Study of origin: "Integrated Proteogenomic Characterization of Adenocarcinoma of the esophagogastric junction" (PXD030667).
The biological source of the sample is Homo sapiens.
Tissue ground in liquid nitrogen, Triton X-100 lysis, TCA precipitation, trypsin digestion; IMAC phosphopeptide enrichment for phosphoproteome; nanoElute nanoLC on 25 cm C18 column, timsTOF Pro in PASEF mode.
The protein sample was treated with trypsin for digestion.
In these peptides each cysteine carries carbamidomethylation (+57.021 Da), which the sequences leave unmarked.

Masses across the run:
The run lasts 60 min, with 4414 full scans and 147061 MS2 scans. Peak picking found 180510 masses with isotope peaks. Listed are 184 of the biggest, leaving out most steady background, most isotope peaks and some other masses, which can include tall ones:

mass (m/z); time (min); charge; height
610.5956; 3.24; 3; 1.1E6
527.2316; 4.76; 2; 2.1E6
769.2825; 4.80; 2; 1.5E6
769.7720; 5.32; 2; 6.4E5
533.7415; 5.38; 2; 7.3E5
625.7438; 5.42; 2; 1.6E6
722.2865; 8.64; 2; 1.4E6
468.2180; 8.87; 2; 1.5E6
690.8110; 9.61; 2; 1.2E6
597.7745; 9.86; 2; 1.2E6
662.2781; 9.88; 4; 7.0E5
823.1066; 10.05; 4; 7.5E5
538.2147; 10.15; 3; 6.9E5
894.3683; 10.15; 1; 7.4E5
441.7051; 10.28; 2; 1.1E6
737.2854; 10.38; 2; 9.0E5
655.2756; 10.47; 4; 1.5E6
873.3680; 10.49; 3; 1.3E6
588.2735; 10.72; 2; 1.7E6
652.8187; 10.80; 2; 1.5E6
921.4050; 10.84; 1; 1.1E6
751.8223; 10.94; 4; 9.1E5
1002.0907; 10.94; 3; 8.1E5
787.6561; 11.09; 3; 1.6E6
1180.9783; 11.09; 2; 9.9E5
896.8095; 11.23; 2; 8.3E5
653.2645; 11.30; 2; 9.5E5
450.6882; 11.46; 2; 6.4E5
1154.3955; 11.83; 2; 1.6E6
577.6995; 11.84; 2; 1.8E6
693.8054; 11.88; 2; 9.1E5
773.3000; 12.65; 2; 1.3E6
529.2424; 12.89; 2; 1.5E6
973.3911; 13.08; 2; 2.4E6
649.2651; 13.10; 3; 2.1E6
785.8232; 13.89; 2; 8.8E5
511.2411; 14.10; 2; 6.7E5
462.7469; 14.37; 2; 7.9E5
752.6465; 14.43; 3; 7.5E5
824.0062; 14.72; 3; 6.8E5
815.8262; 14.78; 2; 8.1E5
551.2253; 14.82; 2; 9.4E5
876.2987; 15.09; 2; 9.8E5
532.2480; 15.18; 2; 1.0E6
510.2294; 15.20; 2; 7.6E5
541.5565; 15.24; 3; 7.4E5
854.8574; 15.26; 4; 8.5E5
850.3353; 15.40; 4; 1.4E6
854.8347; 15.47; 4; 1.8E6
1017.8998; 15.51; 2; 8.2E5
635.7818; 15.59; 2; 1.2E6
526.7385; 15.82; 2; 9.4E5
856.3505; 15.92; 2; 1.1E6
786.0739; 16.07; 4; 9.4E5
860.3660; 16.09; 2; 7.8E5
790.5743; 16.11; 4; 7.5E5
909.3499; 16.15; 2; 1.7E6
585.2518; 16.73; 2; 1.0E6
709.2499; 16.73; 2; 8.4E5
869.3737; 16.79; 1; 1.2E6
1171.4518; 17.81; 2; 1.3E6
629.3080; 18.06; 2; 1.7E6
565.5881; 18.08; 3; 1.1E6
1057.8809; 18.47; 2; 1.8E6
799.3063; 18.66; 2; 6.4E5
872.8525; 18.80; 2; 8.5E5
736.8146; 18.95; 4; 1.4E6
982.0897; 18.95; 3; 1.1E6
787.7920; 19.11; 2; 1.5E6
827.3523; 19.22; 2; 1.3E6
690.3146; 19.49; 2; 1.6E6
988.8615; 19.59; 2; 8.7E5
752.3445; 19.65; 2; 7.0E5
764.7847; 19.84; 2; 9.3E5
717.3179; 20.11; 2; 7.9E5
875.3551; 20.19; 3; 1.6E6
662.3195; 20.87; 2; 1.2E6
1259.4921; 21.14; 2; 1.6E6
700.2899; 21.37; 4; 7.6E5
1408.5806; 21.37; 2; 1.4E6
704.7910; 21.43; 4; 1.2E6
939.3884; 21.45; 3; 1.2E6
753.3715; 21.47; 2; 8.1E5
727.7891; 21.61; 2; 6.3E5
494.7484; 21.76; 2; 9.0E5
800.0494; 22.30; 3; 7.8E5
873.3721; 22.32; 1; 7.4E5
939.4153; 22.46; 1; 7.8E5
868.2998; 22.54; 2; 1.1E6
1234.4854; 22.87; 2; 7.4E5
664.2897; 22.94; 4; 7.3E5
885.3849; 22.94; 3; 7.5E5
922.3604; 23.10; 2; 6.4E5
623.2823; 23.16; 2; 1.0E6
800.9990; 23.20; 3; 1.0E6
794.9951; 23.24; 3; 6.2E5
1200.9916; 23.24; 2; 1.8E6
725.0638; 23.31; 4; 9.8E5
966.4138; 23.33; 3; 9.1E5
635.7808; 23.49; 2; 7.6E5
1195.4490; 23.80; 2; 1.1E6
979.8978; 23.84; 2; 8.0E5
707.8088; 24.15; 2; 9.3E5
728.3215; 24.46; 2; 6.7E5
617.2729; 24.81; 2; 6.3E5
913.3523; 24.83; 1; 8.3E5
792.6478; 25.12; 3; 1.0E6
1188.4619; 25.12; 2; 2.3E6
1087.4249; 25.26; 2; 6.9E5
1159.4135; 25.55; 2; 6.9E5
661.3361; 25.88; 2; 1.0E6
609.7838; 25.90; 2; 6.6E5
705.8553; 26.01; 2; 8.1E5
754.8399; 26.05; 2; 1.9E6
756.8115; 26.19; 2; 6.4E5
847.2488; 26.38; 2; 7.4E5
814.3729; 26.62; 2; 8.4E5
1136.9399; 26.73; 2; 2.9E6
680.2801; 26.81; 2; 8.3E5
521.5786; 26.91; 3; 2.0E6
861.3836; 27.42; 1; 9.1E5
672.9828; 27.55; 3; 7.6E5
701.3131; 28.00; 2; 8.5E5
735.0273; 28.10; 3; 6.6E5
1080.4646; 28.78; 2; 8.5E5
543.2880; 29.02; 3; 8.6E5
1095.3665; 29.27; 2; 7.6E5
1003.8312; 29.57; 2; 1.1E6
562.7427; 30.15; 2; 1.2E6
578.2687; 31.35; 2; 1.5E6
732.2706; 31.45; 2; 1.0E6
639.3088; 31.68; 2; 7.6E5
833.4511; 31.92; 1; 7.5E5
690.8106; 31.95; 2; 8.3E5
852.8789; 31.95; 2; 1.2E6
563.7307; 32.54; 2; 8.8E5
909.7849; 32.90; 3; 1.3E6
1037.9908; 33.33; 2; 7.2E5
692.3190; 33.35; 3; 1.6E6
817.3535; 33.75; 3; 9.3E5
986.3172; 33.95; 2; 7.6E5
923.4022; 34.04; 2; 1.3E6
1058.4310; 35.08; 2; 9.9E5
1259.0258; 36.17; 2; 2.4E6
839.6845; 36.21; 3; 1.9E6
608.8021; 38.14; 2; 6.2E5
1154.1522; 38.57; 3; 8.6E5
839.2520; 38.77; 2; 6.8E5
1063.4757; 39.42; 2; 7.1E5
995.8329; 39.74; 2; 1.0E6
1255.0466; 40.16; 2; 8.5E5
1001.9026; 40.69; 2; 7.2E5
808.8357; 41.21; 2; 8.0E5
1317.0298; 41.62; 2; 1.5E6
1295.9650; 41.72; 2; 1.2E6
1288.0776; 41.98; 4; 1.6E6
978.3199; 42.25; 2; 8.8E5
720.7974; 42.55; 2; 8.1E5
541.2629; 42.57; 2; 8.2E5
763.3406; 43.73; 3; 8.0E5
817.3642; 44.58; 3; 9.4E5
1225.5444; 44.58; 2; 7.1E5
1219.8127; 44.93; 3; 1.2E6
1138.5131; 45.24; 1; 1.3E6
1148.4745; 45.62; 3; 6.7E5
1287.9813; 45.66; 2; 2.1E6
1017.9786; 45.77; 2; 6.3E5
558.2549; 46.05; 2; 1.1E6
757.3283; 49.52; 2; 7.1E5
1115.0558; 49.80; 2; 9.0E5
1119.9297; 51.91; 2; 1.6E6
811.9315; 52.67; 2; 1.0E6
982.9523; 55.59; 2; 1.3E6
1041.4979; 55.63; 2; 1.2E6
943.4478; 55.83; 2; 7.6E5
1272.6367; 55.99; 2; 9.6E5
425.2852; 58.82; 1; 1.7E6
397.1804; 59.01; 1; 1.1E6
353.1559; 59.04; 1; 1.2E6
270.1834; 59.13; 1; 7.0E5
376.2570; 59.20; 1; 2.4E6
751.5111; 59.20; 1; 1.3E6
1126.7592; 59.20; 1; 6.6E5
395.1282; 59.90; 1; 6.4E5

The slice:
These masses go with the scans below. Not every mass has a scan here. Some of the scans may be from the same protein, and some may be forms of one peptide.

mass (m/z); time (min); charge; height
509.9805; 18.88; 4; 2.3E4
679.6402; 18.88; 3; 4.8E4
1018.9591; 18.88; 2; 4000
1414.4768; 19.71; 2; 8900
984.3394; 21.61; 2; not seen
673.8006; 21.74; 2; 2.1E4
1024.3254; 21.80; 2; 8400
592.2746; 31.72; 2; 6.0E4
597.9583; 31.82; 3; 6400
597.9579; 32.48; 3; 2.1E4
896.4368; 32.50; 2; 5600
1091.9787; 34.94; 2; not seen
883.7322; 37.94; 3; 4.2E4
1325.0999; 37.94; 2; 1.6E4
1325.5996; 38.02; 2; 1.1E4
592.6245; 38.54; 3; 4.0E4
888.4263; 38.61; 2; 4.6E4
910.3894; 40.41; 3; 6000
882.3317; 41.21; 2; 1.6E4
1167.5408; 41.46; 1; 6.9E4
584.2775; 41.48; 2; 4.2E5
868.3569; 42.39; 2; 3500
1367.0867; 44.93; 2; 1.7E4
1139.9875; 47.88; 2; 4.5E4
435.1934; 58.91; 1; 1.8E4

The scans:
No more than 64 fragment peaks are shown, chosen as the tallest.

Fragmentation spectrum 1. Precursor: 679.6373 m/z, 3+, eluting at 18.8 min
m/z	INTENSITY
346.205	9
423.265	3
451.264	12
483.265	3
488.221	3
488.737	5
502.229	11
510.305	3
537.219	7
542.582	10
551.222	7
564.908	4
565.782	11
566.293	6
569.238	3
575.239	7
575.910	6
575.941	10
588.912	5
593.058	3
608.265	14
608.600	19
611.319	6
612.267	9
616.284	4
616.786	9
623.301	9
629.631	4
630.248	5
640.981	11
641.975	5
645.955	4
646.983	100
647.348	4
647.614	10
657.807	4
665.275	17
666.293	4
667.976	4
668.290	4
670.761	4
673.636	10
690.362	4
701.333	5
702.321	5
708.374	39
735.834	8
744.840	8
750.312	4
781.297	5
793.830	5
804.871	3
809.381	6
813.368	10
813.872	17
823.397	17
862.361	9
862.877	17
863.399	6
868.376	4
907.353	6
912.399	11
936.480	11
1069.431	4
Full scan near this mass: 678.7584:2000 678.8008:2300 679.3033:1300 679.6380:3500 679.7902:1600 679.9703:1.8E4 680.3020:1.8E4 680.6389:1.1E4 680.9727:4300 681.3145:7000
Top candidate: TLVHSSS(ph)DGHIDPQHAAGK - moderate or TLVHSS(ph)SDGHIDPQHAAGK - very low
Protein: TGF-beta-activated kinase 1 and MAP3K7-binding protein 3 (TAB3, Q8N5C8)
Marked peaks (best match):
* 346.205 = y4
* 483.265 = y5
* 611.319 = y6
* 708.374 = y7
* 823.397 = y8
* 936.480 = y9
* 565.782 = y11++
* 623.301 = y12++
* 750.312 = y14++
* 793.830 = y15++
* 862.361 = y16++
* 575.239 = y16+++
* 608.265 = y17+++
* 645.955 = y18+++
* 451.264 = b4
* 907.353 = b8
* 551.222 = b10++
* 665.275 = b12++
* 657.807 = y13-H3PO4++
* 701.333 = y14-H3PO4++
* 744.840 = y15-H3PO4++
* 813.368 = y16-H3PO4++
* 809.381 = b8-H3PO4
* 502.229 = b10-H3PO4++
* 616.284 = b12-H3PO4++
* 646.983 = p-H3PO4+++
* 673.636 = p-H2O+++
* 608.600 = y17+++ M+1
* 813.872 = y16-H3PO4++ M+1

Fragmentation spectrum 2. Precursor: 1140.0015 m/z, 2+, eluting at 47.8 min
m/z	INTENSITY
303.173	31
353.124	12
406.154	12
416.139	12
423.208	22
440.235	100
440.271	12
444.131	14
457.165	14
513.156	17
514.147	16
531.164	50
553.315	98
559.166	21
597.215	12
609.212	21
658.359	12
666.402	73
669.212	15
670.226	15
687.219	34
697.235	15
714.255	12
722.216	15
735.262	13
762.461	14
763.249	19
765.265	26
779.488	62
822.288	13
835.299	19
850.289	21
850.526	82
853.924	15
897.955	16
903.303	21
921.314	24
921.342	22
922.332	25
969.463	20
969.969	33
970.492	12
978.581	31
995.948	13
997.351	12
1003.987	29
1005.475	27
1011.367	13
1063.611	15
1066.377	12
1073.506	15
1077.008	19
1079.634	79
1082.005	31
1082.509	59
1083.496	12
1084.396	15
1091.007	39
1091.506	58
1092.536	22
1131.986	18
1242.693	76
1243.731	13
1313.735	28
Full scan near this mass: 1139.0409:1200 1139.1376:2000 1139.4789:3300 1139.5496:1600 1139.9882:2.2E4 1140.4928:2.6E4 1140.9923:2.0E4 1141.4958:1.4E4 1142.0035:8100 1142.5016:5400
Top candidate: SSSSGS(ph)DDYAYTQALLLHQR - low or SSS(ph)SGSDDYAYTQALLLHQR - very low or S(ph)SSSGSDDYAYTQALLLHQR - very low or SS(ph)SSGSDDYAYTQALLLHQR - very low
Protein: TGF-beta-activated kinase 1 and MAP3K7-binding protein 3 (TAB3, Q8N5C8)
Marked peaks (best match):
* 303.173 = y2
* 440.235 = y3
* 553.315 = y4
* 666.402 = y5
* 779.488 = y6
* 850.526 = y7
* 978.581 = y8
* 1079.634 = y9
* 1242.693 = y10
* 1313.735 = y11
* 853.924 = y14++
* 406.154 = b5
* 423.208 = y3-NH3
* 762.461 = y6-NH3
* 1003.987 = y18-H3PO4++
* 1091.007 = p-H3PO4++
* 1091.506 = p-H3PO4++ M+1

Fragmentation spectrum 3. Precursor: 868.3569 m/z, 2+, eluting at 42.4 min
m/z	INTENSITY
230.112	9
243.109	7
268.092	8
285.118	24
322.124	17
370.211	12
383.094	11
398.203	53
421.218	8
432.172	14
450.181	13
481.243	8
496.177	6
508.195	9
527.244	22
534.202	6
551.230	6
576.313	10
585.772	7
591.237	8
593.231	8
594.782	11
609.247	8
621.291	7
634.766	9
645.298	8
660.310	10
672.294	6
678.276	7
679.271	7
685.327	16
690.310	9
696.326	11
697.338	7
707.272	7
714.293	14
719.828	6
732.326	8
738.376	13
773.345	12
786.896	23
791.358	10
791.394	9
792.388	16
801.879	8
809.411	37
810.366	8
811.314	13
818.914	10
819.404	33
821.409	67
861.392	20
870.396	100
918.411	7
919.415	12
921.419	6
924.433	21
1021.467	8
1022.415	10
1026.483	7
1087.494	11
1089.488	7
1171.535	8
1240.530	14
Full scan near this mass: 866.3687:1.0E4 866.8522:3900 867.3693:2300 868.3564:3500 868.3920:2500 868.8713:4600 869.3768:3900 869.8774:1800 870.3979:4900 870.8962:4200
Top candidate: S(ph)QSLPNSLDYTQTSD - moderate or SQS(ph)LPNSLDYTQTSD - very low
Protein: Regulator of microtubule dynamics protein 3 (RMDN3, Q96TC7)
Marked peaks (best match):
* 322.124 = y3
* 450.181 = y4
* 551.230 = y5
* 714.293 = y6
* 1240.530 = y11
* 383.094 = b3
* 496.177 = b4
* 593.231 = b5
* 707.272 = b6
* 1022.415 = b9
* 432.172 = y4-H2O
* 534.202 = y5-NH3
* 811.314 = y7-H2O
* 285.118 = b3-H3PO4
* 398.203 = b4-H3PO4
* 696.326 = b7-H3PO4
* 809.411 = b8-H3PO4
* 924.433 = b9-H3PO4
* 1087.494 = b10-H3PO4
* 527.244 = internal PNSLD
* 690.310 = internal PNSLDY

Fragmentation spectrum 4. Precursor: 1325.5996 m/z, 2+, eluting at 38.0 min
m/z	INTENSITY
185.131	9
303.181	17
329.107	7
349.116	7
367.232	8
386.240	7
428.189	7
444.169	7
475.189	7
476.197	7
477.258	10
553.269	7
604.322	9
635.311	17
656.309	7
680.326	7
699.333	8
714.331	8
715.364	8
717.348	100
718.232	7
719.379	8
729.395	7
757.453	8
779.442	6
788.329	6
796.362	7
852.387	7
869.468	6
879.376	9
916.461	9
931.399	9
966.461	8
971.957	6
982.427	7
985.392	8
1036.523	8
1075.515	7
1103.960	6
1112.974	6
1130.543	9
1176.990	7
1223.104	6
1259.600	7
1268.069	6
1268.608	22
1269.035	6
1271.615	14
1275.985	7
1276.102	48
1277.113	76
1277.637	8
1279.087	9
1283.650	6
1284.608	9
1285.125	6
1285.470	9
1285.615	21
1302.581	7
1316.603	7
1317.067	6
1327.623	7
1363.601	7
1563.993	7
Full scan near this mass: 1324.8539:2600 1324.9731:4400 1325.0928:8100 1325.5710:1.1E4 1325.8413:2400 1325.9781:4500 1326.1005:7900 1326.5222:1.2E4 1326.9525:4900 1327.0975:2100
Top candidate: ALIQTCLNSPDS(ph)PPRSDPTTDQR at M+1 - low or ALIQTCLNS(ph)PDSPPRSDPTTDQR at M+1 - very low
Protein: Serum response factor (SRF, P11831), if the peptide is right
Marked peaks (best match):
* 303.181 = y2
* 717.348 = y6
* 1075.515 = y9
* 635.311 = y11++
* 185.131 = b2
* 699.333 = y6-H2O
* 1103.960 = y19-NH3++
* 966.461 = b18-H3PO4++
* 1276.102 = p-H3PO4++
* 1316.603 = p-NH3++

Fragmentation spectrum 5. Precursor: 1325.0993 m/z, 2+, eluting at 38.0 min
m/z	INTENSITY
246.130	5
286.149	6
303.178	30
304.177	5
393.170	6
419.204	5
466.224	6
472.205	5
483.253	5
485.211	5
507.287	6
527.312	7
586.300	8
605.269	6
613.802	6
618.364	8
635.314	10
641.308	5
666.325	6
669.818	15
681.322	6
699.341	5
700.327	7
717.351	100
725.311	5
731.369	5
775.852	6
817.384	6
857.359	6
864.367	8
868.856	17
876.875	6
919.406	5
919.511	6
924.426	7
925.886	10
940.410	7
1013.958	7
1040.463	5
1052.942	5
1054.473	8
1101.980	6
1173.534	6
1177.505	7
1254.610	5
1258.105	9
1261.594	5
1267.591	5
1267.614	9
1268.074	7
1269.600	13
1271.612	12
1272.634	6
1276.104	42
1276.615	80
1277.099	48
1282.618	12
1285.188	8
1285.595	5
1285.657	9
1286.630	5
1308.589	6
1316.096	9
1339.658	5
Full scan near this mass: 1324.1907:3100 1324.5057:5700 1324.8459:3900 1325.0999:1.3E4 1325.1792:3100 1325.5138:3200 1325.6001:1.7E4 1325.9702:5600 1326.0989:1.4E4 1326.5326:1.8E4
Top candidate: ALIQTCLNSPDS(ph)PPRSDPTTDQR - high
Protein: Serum response factor (SRF, P11831)
Marked peaks:
* 303.178 = y2
* 717.351 = y6
* 919.406 = y8
* 1269.600 = y11
* 635.314 = y11++
* 527.312 = b5
* 286.149 = y2-NH3
* 699.341 = y6-H2O
* 700.327 = y6-NH3
* 669.818 = y12-H3PO4++
* 775.852 = y14-H3PO4++
* 1052.942 = y18-H2O++
* 1282.618 = b12-H3PO4
* 1276.104 = p-H3PO4++
* 1316.096 = p-H2O++
* 1276.615 = p-H3PO4++ M+1

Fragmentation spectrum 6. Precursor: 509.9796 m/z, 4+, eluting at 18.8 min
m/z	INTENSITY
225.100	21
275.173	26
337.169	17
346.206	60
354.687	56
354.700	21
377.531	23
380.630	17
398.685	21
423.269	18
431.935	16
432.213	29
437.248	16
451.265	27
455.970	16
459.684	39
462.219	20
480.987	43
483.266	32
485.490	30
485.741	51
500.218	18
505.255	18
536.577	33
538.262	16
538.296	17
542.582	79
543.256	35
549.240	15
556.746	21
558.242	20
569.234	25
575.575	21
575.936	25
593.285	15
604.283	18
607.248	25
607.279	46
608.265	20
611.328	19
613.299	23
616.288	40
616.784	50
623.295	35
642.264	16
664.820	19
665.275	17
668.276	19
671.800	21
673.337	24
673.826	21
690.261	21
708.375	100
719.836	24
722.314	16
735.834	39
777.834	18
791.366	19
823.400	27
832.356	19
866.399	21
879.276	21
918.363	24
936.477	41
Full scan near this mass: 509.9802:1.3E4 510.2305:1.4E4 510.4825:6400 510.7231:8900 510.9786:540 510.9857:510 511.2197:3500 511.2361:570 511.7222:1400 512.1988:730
Top candidate: TLVHSS(ph)SDGHIDPQHAAGK - low or TLVHSSS(ph)DGHIDPQHAAGK - low or TLVHS(ph)SSDGHIDPQHAAGK - very low
Protein: TGF-beta-activated kinase 1 and MAP3K7-binding protein 3 (TAB3, Q8N5C8)
Marked peaks (best match):
* 275.173 = y3
* 346.206 = y4
* 483.266 = y5
* 611.328 = y6
* 708.375 = y7
* 354.687 = y7++
* 823.400 = y8
* 936.477 = y9
* 377.531 = y11+++
* 623.295 = y12++
* 608.265 = y17+++
* 451.265 = b4
* 538.296 = b5
* 665.275 = b12++
* 777.834 = b14++
* 866.399 = b9-H3PO4
* 616.288 = b12-H3PO4++
* 664.820 = b13-H3PO4++
* 423.269 = a4
* 485.490 = p-H3PO4++++
* 437.248 = internal LVHS
* 485.741 = p-H3PO4++++ M+1
* 616.784 = b12-H3PO4++ M+1

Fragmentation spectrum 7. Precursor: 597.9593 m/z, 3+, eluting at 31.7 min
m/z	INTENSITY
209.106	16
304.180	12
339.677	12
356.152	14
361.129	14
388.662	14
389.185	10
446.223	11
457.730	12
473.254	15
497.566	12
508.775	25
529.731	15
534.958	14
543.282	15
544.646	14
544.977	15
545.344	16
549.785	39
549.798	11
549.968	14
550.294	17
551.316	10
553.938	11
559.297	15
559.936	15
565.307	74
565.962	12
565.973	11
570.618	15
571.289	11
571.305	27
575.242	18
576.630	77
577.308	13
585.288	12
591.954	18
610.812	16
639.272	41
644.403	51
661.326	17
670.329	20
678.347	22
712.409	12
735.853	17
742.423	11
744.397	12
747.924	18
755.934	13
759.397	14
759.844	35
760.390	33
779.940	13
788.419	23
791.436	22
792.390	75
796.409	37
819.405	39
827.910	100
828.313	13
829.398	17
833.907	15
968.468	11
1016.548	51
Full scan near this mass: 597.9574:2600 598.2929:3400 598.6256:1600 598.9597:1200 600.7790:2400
Top candidate: HAIMRS(ph)PQM(ox)VSAIVR - very high
Protein: Catenin beta-1 (CTNNB1, P35222)
Marked peaks:
* 545.344 = y5
* 644.403 = y6
* 791.436 = y7
* 1016.548 = y9
* 508.775 = y9++
* 670.329 = y11++
* 735.853 = y12++
* 792.390 = y13++
* 827.910 = y14++
* 209.106 = b2
* 388.662 = b6++
* 759.844 = b13++
* 543.282 = y10-H3PO4++
* 661.326 = y11-H2O++
* 819.405 = y14-NH3++
* 304.180 = b3-H2O
* 678.347 = b6-H3PO4
* 339.677 = b6-H3PO4++
* 760.390 = b14-H3PO4++
* 565.307 = p-H3PO4+++
* 576.630 = p-CH4SO+++
* 591.954 = p-H2O+++

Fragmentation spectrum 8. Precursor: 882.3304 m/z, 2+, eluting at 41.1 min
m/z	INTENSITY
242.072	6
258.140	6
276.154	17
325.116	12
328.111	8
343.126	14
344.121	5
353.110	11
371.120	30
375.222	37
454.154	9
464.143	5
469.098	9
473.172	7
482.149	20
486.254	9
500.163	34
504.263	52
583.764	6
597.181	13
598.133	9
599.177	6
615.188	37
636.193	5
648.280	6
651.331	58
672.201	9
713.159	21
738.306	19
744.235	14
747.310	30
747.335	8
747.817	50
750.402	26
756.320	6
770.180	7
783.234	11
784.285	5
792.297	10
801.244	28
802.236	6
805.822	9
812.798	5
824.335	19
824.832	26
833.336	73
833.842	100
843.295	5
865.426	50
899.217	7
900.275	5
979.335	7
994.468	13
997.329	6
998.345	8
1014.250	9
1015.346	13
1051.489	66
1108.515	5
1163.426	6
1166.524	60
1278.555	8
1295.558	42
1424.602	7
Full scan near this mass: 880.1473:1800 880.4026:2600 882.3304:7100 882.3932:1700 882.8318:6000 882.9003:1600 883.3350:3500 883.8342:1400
Top candidate: GDS(ph)EEDGEDVFEVEK - very high
Protein: M-phase phosphoprotein 8 (MPHOSPH8, Q99549)
Marked peaks:
* 276.154 = y2
* 375.222 = y3
* 504.263 = y4
* 651.331 = y5
* 750.402 = y6
* 865.426 = y7
* 994.468 = y8
* 1051.489 = y9
* 1166.524 = y10
* 583.764 = y10++
* 1295.558 = y11
* 648.280 = y11++
* 1424.602 = y12
* 469.098 = b4
* 598.133 = b5
* 713.159 = b6
* 770.180 = b7
* 899.217 = b8
* 1014.250 = b9
* 258.140 = y2-H2O
* 486.254 = y4-H2O
* 747.310 = y13-H3PO4++
* 242.072 = b3-H3PO4
* 371.120 = b4-H3PO4
* 500.163 = b5-H3PO4
* 615.188 = b6-H3PO4
* 672.201 = b7-H3PO4
* 801.244 = b8-H3PO4
* 1015.346 = b10-H3PO4
* 833.336 = p-H3PO4++
* 747.817 = y13-H3PO4++ M+1
* 833.842 = p-H3PO4++ M+1

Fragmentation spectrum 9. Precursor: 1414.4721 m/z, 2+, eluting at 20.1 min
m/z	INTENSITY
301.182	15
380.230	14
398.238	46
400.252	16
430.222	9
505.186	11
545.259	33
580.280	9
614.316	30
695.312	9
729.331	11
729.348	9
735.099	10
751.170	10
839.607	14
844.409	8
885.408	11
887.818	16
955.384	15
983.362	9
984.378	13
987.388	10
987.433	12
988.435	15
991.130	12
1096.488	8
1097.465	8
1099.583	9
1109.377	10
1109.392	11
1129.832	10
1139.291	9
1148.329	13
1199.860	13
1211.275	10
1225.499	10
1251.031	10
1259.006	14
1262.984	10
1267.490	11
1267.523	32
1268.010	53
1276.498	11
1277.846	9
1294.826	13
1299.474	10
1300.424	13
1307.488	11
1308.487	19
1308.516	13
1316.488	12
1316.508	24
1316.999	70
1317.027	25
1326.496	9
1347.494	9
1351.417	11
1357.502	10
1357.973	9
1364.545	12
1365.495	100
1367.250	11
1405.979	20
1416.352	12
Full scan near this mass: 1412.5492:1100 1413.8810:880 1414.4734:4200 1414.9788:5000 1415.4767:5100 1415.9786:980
Top candidate: VSKDDRS(ph)DIES(ph)S(ph)S(ph)DEEDSEPPGK - moderate
Protein: Ceramide synthase 6 (CERS6, Q6ZMG9), if the peptide is right
Marked peaks:
* 301.182 = y3
* 398.238 = y4
* 614.316 = y6
* 729.348 = y7
* 987.433 = y9
* 1199.860 = y19++
* 430.222 = b4
* 545.259 = b5
* 1096.488 = b9
* 1225.499 = b10
* 380.230 = y4-H2O
* 885.408 = b8-H3PO4
* 1365.495 = p-H3PO4++
* 1405.979 = p-NH3++
* 988.435 = y9 M+1

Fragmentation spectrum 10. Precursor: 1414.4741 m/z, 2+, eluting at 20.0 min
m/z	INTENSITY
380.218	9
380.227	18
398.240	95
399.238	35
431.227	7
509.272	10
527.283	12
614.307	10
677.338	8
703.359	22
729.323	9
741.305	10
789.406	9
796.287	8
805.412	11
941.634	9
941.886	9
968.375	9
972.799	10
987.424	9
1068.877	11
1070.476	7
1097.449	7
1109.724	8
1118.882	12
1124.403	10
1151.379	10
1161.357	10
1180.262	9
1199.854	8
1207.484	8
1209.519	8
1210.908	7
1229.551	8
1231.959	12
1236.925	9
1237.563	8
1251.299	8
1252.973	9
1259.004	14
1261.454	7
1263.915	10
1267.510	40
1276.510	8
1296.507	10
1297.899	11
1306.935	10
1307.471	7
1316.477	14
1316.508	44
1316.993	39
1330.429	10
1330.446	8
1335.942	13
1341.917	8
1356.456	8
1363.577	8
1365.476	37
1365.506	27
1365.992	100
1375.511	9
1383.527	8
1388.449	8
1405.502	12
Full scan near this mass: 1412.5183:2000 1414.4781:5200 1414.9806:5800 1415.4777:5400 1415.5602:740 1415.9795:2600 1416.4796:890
Top candidate: VSKDDRS(ph)DIES(ph)S(ph)S(ph)DEEDSEPPGK - very low or VS(ph)KDDRS(ph)DIESS(ph)S(ph)DEEDSEPPGK - very low or VS(ph)KDDRS(ph)DIES(ph)SS(ph)DEEDSEPPGK - very low or VS(ph)KDDRS(ph)DIES(ph)S(ph)SDEEDSEPPGK - very low
Protein: Ceramide synthase 6 (CERS6, Q6ZMG9), if the peptide is right
Marked peaks (best match):
* 398.240 = y4
* 527.283 = y5
* 614.307 = y6
* 987.424 = y9
* 1199.854 = y19++
* 380.227 = y4-H2O
* 509.272 = y5-H2O
* 1356.456 = y22-NH3++
* 1207.484 = b10-H2O
* 1263.915 = b21-H3PO4++
* 1365.476 = p-H3PO4++
* 1405.502 = p-H2O++

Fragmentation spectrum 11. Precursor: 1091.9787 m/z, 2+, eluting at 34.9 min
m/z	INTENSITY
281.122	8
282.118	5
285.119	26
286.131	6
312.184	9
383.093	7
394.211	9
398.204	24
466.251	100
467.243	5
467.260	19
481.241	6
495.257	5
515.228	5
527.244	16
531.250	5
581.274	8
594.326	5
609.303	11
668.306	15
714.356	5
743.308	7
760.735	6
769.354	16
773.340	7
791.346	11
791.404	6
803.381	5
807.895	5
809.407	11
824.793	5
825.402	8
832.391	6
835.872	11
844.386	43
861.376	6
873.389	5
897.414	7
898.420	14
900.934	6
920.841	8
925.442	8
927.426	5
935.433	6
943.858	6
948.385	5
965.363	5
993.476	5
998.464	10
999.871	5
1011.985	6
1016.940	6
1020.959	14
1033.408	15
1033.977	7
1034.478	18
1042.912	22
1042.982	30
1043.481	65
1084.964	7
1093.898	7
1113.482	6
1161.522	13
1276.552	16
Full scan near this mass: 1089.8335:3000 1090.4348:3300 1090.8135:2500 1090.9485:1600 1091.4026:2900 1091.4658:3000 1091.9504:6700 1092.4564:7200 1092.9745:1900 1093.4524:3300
Top candidate: SQS(ph)LPNSLDYTQTSDPGRH - high or S(ph)QSLPNSLDYTQTSDPGRH - very low
Protein: Regulator of microtubule dynamics protein 3 (RMDN3, Q96TC7)
Marked peaks (best match):
* 466.251 = y4
* 581.274 = y5
* 668.306 = y6
* 769.354 = y7
* 897.414 = y8
* 998.464 = y9
* 1161.522 = y10
* 1276.552 = y11
* 844.386 = y15++
* 900.934 = y16++
* 383.093 = b3
* 835.872 = y15-NH3++
* 935.433 = y17-H3PO4++
* 285.119 = b3-H3PO4
* 398.204 = b4-H3PO4
* 495.257 = b5-H3PO4
* 609.303 = b6-H3PO4
* 809.407 = b8-H3PO4
* 1042.982 = p-H3PO4++
* 527.244 = internal PNSLD
* 1043.481 = p-H3PO4++ M+1

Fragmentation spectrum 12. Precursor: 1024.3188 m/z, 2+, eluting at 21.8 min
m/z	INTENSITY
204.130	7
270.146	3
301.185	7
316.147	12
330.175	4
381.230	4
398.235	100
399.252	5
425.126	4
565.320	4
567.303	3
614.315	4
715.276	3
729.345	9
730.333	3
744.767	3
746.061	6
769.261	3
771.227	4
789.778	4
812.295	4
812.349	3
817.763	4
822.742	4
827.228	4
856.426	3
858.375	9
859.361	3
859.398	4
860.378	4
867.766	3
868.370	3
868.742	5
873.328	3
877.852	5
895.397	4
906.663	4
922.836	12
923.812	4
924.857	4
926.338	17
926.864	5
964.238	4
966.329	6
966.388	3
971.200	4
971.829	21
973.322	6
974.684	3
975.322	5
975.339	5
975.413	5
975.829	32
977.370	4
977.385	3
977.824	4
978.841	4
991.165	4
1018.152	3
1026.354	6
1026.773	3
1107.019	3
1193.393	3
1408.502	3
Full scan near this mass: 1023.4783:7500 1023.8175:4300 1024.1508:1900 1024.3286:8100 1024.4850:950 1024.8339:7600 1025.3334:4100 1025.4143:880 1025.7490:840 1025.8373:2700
Top candidate: SDIES(ph)S(ph)S(ph)DEEDSEPPGK - moderate
Protein: Ceramide synthase 6 (CERS6, Q6ZMG9), if the peptide is right
Marked peaks:
* 204.130 = y2
* 301.185 = y3
* 398.235 = y4
* 614.315 = y6
* 729.345 = y7
* 858.375 = y8
* 316.147 = b3
* 817.763 = y14-H3PO4++
* 975.339 = p-H3PO4++

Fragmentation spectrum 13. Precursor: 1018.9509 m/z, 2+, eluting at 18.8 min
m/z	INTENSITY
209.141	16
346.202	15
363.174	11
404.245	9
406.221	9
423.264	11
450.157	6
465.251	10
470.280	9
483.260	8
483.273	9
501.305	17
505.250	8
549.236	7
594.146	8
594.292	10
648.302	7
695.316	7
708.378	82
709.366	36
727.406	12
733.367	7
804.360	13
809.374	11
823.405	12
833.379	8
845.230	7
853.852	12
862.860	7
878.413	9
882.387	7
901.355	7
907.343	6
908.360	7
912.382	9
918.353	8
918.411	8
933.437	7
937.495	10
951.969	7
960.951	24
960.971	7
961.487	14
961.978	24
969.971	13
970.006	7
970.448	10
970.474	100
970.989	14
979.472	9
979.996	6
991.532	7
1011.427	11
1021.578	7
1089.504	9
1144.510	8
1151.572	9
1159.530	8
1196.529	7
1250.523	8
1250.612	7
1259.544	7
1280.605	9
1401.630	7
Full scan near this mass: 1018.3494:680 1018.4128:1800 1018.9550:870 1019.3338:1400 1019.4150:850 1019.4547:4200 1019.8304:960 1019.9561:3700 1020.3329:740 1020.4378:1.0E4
Top candidate: T(ph)LVHSSSDGHIDPQHAAGK - very low or TLVHS(ph)SSDGHIDPQHAAGK - very low or TLVHSS(ph)SDGHIDPQHAAGK - very low or TLVHSSS(ph)DGHIDPQHAAGK - very low
Protein: TGF-beta-activated kinase 1 and MAP3K7-binding protein 3 (TAB3, Q8N5C8)
Marked peaks (best match):
* 346.202 = y4
* 483.273 = y5
* 708.378 = y7
* 823.405 = y8
* 907.343 = b8
* 594.292 = y6-NH3
* 1401.630 = y14-H2O
* 809.374 = b8-H3PO4
* 1196.529 = b11-H2O
* 969.971 = p-H3PO4++
* 505.250 = internal PQHAA

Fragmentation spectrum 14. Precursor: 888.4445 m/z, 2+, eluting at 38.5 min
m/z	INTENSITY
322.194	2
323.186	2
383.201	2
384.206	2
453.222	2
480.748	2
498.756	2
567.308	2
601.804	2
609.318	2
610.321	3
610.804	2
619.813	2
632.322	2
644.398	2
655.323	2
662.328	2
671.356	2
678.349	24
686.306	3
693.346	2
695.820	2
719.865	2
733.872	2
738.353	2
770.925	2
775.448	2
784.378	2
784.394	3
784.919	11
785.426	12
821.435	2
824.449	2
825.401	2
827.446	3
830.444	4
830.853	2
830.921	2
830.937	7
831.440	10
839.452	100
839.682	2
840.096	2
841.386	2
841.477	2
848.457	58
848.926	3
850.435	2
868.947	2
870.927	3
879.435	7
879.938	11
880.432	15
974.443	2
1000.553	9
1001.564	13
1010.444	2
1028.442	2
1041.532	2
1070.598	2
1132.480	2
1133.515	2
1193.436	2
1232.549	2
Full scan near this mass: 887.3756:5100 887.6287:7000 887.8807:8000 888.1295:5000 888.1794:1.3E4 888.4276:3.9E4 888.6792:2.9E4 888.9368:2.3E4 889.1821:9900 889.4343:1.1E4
Relative to scan 7, the neutral mass is about 15.98 Da lighter. Shared peaks include scan 7's y6. Shifted by that mass, divided by the ion's charge: scan 7's y7 to 775.448, y9 to 1000.553, y11++ to 662.328, y13++ to 784.394.
Top candidate: HAIMRS(ph)PQMVSAIVR - very high
Protein: Catenin beta-1 (CTNNB1, P35222)
Marked peaks:
* 644.398 = y6
* 775.448 = y7
* 1000.553 = y9
* 662.328 = y11++
* 784.394 = y13++
* 453.222 = b4
* 609.318 = b5
* 1132.480 = b9
* 770.925 = y14-H3PO4++
* 678.349 = b6-H3PO4
* 610.804 = b11-H3PO4++
* 686.306 = b12-H2O++
* 839.452 = p-H3PO4++
* 879.435 = p-H2O++
* 879.938 = p-NH3++
* 880.432 = p-NH3++ M+1

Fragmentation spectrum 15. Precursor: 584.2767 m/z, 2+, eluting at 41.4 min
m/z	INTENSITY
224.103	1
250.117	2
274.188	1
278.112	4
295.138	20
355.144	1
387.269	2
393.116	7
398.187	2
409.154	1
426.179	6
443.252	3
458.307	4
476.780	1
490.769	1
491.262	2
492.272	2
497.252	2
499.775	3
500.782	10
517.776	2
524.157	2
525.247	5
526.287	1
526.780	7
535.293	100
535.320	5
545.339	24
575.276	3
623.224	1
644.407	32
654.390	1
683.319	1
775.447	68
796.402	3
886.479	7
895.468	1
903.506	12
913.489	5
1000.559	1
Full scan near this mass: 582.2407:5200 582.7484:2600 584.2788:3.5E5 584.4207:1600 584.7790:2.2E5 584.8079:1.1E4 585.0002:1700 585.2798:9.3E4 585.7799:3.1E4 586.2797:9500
Relative to scan 14, this peptide measures about 608.34 Da lighter. Recurring here: scan 14's y6, y7 and y9. Shifted by that mass: scan 14's b9 to 524.157 (b4 here).
Top candidate: S(ph)PQMVSAIVR - very high
Protein: Catenin beta-1 (CTNNB1, P35222)
Marked peaks:
* 274.188 = y2
* 387.269 = y3
* 458.307 = y4
* 545.339 = y5
* 644.407 = y6
* 775.447 = y7
* 903.506 = y8
* 1000.559 = y9
* 500.782 = y9++
* 393.116 = b3
* 524.157 = b4
* 623.224 = b5
* 886.479 = y8-NH3
* 443.252 = y8-H2O++
* 492.272 = y9-NH3++
* 295.138 = b3-H3PO4
* 426.179 = b4-H3PO4
* 525.247 = b5-H3PO4
* 683.319 = b7-H3PO4
* 796.402 = b8-H3PO4
* 895.468 = b9-H3PO4
* 535.293 = p-H3PO4++
* 575.276 = p-H2O++

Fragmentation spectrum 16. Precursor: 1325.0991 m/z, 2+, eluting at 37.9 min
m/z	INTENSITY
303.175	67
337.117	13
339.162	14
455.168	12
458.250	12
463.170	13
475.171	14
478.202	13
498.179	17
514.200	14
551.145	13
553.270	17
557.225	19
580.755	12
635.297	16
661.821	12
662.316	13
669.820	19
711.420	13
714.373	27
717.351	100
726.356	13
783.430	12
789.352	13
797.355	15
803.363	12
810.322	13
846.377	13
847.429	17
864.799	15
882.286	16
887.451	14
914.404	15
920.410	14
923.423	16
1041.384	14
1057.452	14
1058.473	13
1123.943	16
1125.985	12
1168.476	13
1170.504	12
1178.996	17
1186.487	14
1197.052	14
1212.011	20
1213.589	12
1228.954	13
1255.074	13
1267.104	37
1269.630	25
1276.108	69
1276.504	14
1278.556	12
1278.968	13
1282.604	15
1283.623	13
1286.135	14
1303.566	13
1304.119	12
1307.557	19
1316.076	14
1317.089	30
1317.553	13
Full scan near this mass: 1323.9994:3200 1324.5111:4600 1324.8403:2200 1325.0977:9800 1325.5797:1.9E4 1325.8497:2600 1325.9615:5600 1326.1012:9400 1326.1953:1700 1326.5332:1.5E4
Top candidate: ALIQTCLNSPDS(ph)PPRSDPTTDQR - low or ALIQTCLNSPDSPPRS(ph)DPTTDQR - very low
Protein: Serum response factor (SRF, P11831), if the peptide is right
Marked peaks (best match):
* 303.175 = y2
* 717.351 = y6
* 1269.630 = y11
* 1213.589 = b11
* 1058.473 = y9-NH3
* 669.820 = y12-H3PO4++
* 1282.604 = b12-H3PO4
* 1057.452 = b19-NH3++
* 1276.108 = p-H3PO4++
* 1316.076 = p-H2O++
* 553.270 = internal PPRSD

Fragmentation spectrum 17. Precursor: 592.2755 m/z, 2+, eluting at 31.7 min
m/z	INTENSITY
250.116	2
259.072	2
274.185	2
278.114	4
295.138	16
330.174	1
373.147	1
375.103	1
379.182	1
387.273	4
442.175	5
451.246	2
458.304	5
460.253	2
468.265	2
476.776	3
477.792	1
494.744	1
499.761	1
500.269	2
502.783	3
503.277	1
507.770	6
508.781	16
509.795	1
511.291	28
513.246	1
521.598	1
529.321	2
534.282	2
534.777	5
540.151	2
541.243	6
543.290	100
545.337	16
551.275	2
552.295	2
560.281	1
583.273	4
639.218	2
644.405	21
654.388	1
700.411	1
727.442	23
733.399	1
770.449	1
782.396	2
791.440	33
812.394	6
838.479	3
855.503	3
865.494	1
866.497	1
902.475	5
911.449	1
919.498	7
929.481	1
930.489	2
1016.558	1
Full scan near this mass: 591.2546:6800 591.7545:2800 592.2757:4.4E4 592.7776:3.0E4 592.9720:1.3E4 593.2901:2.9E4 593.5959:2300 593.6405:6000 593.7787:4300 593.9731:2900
Relative to scan 15, this peptide measures about 16.00 Da heavier. The peaks in common include that scan's y2, y3, y4, y5 and y6. Shifted by that mass: scan 15's b4 to 540.151, b5 to 639.218, y7 to 791.440, y8 to 919.498, y9 to 1016.558.
Top candidate: S(ph)PQM(ox)VSAIVR - very high
Protein: Catenin beta-1 (CTNNB1, P35222)
Marked peaks:
* 274.185 = y2
* 387.273 = y3
* 458.304 = y4
* 545.337 = y5
* 644.405 = y6
* 791.440 = y7
* 919.498 = y8
* 460.253 = y8++
* 1016.558 = y9
* 508.781 = y9++
* 540.151 = b4
* 639.218 = b5
* 727.442 = y7-CH4SO
* 855.503 = y8-CH4SO
* 902.475 = y8-NH3
* 451.246 = y8-H2O++
* 476.776 = y9-CH4SO++
* 500.269 = y9-NH3++
* 295.138 = b3-H3PO4
* 375.103 = b3-H2O
* 442.175 = b4-H3PO4
* 541.243 = b5-H3PO4
* 812.394 = b8-H3PO4
* 543.290 = p-H3PO4++
* 560.281 = p-CH4SO++
* 583.273 = p-H2O++

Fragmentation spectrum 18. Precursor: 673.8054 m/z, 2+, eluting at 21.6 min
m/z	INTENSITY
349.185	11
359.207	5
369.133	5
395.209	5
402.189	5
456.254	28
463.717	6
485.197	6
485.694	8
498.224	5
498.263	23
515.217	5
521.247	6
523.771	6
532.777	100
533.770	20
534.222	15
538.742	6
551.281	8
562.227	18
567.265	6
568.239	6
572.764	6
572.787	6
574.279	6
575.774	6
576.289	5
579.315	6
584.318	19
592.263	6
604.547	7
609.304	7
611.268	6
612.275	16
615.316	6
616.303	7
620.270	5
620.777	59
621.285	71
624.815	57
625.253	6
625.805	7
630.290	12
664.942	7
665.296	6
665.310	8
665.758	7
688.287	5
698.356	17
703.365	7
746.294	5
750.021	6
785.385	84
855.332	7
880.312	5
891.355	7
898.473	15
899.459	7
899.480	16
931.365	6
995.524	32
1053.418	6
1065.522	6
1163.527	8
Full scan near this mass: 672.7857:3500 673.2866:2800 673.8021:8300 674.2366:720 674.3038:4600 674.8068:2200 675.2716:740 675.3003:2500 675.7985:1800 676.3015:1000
Top candidate: SPS(ph)PISNQPSPR - high
Protein: TGF-beta-activated kinase 1 and MAP3K7-binding protein 3 (TAB3, Q8N5C8)
Marked peaks:
* 359.207 = y3
* 456.254 = y4
* 584.318 = y5
* 698.356 = y6
* 785.385 = y7
* 898.473 = y8
* 995.524 = y9
* 498.263 = y9++
* 630.290 = y11++
* 562.227 = b5
* 891.355 = b8
* 532.777 = y10-H3PO4++
* 572.764 = y10-H2O++
* 621.285 = y11-H2O++
* 551.281 = b6-H3PO4
* 624.815 = p-H3PO4++
* 665.296 = p-NH3++
* 899.480 = y8 M+1

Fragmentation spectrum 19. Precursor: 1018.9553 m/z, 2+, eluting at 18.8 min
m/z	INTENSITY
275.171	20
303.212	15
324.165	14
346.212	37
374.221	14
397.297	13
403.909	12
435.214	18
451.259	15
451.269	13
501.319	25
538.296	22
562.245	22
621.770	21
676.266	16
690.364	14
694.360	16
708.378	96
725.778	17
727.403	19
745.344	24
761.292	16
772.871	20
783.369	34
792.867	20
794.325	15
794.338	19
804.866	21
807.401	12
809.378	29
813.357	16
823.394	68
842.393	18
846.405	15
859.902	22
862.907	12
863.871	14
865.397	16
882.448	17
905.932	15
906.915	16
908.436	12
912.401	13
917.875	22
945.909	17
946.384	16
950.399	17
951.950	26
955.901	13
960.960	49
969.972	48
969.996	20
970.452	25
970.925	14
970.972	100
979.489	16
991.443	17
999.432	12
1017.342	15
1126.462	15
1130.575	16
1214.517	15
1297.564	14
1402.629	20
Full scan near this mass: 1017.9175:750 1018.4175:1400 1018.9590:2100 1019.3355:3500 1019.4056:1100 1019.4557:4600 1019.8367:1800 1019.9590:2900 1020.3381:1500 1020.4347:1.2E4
Top candidate: TLVHSSS(ph)DGHIDPQHAAGK - low or TLVHSS(ph)SDGHIDPQHAAGK - low or TLVHS(ph)SSDGHIDPQHAAGK - very low
Protein: TGF-beta-activated kinase 1 and MAP3K7-binding protein 3 (TAB3, Q8N5C8)
Marked peaks (best match):
* 275.171 = y3
* 346.212 = y4
* 708.378 = y7
* 823.394 = y8
* 1130.575 = y11
* 451.269 = b4
* 538.296 = b5
* 1214.517 = b11
* 945.909 = b18++
* 862.907 = y17-H3PO4++
* 694.360 = b7-H3PO4
* 809.378 = b8-H3PO4
* 969.972 = p-H3PO4++
* 324.165 = internal VHS

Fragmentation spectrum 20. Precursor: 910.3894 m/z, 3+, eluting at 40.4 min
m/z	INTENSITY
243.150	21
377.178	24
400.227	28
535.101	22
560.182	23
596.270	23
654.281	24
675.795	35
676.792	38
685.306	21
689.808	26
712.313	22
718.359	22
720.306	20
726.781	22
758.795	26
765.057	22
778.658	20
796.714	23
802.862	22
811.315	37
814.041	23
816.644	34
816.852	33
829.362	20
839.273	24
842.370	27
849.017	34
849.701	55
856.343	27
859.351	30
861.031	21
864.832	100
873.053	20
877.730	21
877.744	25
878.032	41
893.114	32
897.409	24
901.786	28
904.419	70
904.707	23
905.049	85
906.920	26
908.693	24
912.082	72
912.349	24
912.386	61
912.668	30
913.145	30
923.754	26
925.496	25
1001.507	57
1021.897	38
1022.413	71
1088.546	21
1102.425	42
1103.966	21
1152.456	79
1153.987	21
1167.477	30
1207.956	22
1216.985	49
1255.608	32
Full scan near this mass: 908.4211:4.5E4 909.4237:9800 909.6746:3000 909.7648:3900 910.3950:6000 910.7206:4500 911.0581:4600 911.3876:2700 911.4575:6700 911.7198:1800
Top candidate: ALIQTCLNSPDS(ph)PPRSDPT(ph)TDQR - very low or ALIQTCLNSPDS(ph)PPRSDPTT(ph)DQR - very low or ALIQTCLNSPDS(ph)PPRS(ph)DPTTDQR - very low or ALIQTCLNSPDSPPRS(ph)DPTT(ph)DQR - very low
Protein: Serum response factor (SRF, P11831), if the peptide is right
Marked peaks (best match):
* 912.349 = y7
* 758.795 = y12++
* 864.832 = y14++
* 1021.897 = y17++
* 1152.456 = y19++
* 849.017 = y21+++
* 1001.507 = b9
* 859.351 = y15-H3PO4++
* 1167.477 = y20-H3PO4++
* 1207.956 = y20-NH3++
* 877.730 = p-H3PO4+++
* 904.707 = p-NH3+++

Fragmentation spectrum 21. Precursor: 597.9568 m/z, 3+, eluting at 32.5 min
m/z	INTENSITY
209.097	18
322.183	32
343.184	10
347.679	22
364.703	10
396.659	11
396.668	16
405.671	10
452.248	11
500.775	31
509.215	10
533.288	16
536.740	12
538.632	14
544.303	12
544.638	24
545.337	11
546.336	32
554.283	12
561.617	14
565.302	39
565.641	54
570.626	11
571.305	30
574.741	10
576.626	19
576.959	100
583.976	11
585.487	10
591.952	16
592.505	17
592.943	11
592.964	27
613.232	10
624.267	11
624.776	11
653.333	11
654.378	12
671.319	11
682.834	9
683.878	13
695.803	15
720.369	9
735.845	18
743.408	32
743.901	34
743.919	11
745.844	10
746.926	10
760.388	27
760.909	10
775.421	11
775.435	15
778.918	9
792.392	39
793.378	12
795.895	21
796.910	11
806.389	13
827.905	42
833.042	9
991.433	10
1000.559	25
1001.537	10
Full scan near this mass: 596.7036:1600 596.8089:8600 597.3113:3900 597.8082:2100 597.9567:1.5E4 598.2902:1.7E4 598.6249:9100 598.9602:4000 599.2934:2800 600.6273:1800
Same precursor as scan 7. A modification may sit on another residue here, which would move the fragments between the two sites. Shared peaks include that scan's y5, y12++, y13++ and y14++.
Top candidate: HAIM(ox)RS(ph)PQMVSAIVR - very high
Protein: Catenin beta-1 (CTNNB1, P35222)
Marked peaks:
* 545.337 = y5
* 775.435 = y7
* 452.248 = y8++
* 1000.559 = y9
* 500.775 = y9++
* 735.845 = y12++
* 792.392 = y13++
* 827.905 = y14++
* 322.183 = b3
* 396.668 = b6++
* 509.215 = b8++
* 574.741 = b9++
* 624.267 = b10++
* 653.333 = y11-H2O++
* 743.408 = y13-H3PO4++
* 778.918 = y14-H3PO4++
* 347.679 = b6-H3PO4++
* 760.388 = b14-H3PO4++
* 565.302 = p-H3PO4+++
* 576.626 = p-CH4SO+++
* 591.952 = p-H2O+++
* 565.641 = p-H3PO4+++ M+1

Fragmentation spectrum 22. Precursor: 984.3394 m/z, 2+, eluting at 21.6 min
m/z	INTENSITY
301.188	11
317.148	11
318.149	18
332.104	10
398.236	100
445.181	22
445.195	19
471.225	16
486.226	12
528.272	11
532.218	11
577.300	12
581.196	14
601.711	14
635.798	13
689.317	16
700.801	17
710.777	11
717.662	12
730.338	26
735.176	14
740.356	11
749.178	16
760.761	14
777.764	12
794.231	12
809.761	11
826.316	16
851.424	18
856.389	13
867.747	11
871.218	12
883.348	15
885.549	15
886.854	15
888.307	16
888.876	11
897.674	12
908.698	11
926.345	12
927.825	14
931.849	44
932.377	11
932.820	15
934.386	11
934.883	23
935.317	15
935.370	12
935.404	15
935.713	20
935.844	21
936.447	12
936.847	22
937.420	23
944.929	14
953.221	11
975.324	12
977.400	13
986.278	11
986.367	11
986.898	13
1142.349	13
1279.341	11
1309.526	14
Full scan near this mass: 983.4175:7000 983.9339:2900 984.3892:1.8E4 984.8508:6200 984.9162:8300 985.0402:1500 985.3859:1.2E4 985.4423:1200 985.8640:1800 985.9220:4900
Top candidate: SDIESSS(ph)DEEDS(ph)EPPGK - very low or SDIESS(ph)SDEEDS(ph)EPPGK - very low or SDIESS(ph)S(ph)DEEDSEPPGK - very low or SDIES(ph)SSDEEDS(ph)EPPGK - very low
Protein: Ceramide synthase 6 (CERS6, Q6ZMG9), if the peptide is right
Marked peaks (best match):
* 301.188 = y3
* 398.236 = y4
* 445.195 = b4
* 532.218 = b5
* 777.764 = y14-H3PO4++
* 975.324 = p-H2O++

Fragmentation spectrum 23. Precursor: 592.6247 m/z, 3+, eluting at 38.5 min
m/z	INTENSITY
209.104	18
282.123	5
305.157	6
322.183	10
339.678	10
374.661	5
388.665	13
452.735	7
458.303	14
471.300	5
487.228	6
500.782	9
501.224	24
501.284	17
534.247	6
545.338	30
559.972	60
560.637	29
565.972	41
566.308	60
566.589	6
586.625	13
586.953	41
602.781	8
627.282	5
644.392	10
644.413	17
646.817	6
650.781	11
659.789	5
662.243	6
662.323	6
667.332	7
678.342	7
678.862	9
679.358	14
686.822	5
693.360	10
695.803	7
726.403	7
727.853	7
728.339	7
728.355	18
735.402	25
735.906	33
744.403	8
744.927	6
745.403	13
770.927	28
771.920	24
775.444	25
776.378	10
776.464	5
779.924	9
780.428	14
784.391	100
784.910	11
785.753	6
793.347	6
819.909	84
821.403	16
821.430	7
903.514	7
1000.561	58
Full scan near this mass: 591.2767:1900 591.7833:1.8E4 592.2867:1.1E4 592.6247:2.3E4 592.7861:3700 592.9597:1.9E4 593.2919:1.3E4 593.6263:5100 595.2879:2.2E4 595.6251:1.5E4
Same neutral mass as scan 14, at another charge and at about the same time. Shared peaks include that scan's y6, y7, y9, y11++ and y13++.
Top candidate: HAIMRS(ph)PQMVSAIVR - very high
Protein: Catenin beta-1 (CTNNB1, P35222)
Marked peaks:
* 458.303 = y4
* 545.338 = y5
* 644.413 = y6
* 775.444 = y7
* 903.514 = y8
* 1000.561 = y9
* 500.782 = y9++
* 662.323 = y11++
* 727.853 = y12++
* 784.391 = y13++
* 819.909 = y14++
* 209.104 = b2
* 322.183 = b3
* 388.665 = b6++
* 501.224 = b8++
* 659.789 = b11++
* 678.862 = y12-H3PO4++
* 735.402 = y13-H3PO4++
* 770.927 = y14-H3PO4++
* 678.342 = b6-H3PO4
* 339.678 = b6-H3PO4++
* 650.781 = b11-H2O++
* 559.972 = p-H3PO4+++
* 586.625 = p-H2O+++
* 586.953 = p-NH3+++
* 679.358 = y12-H3PO4++ M+1
* 735.906 = y13-H3PO4++ M+1

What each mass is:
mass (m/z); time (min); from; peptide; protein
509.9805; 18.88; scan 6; TLVHSS(ph)SDGHIDPQHAAGK (site uncertain); TAB3
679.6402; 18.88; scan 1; TLVHSSS(ph)DGHIDPQHAAGK (site uncertain); TAB3
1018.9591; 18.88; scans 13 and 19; TLVHSSS(ph)DGHIDPQHAAGK (site uncertain); TAB3
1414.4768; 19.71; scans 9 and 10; VSKDDRS(ph)DIES(ph)S(ph)S(ph)DEEDSEPPGK (uncertain); CERS6, if the peptide is right
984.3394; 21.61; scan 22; SDIESSS(ph)DEEDS(ph)EPPGK (only a guess); CERS6, if the peptide is right
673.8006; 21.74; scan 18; SPS(ph)PISNQPSPR; TAB3
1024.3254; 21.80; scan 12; SDIES(ph)S(ph)S(ph)DEEDSEPPGK (uncertain); CERS6, if the peptide is right
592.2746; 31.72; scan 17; S(ph)PQM(ox)VSAIVR; CTNNB1
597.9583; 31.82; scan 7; HAIMRS(ph)PQM(ox)VSAIVR; CTNNB1
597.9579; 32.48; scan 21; HAIM(ox)RS(ph)PQMVSAIVR; CTNNB1
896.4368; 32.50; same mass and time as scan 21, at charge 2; HAIM(ox)RS(ph)PQMVSAIVR; CTNNB1
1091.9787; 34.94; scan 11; SQS(ph)LPNSLDYTQTSDPGRH (site uncertain); RMDN3
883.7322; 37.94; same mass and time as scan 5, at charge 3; ALIQTCLNSPDS(ph)PPRSDPTTDQR; SRF
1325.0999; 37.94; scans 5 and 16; ALIQTCLNSPDS(ph)PPRSDPTTDQR; SRF
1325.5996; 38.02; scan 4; ALIQTCLNSPDS(ph)PPRSDPTTDQR at M+1 (only a guess); SRF, if the peptide is right
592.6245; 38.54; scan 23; HAIMRS(ph)PQMVSAIVR; CTNNB1
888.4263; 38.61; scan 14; HAIMRS(ph)PQMVSAIVR; CTNNB1
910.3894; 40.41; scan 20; ALIQTCLNSPDS(ph)PPRSDPT(ph)TDQR (only a guess); SRF, if the peptide is right
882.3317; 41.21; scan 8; GDS(ph)EEDGEDVFEVEK; MPHOSPH8
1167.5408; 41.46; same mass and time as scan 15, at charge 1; S(ph)PQMVSAIVR; CTNNB1
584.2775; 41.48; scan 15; S(ph)PQMVSAIVR; CTNNB1
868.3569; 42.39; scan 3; S(ph)QSLPNSLDYTQTSD (site uncertain); RMDN3
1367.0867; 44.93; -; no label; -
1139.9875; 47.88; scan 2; SSSSGS(ph)DDYAYTQALLLHQR (site uncertain); TAB3
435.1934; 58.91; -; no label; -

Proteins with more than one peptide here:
- Scans 1, 2, 6, 13, 18 and 19: 3 peptides of TGF-beta-activated kinase 1 and MAP3K7-binding protein 3 (TAB3, Q8N5C8). These scans cover residues 97-115, 383-394 and 504-523 of its 712 residues.
- Scans 3 and 11: 2 peptides of Regulator of microtubule dynamics protein 3 (RMDN3, Q96TC7). These scans cover residues 44-62 of its 470 residues.
- Scans 7, 14, 15, 17, 21 and 23: 2 peptides of Catenin beta-1 (CTNNB1, P35222). These scans cover residues 186-200 of its 781 residues.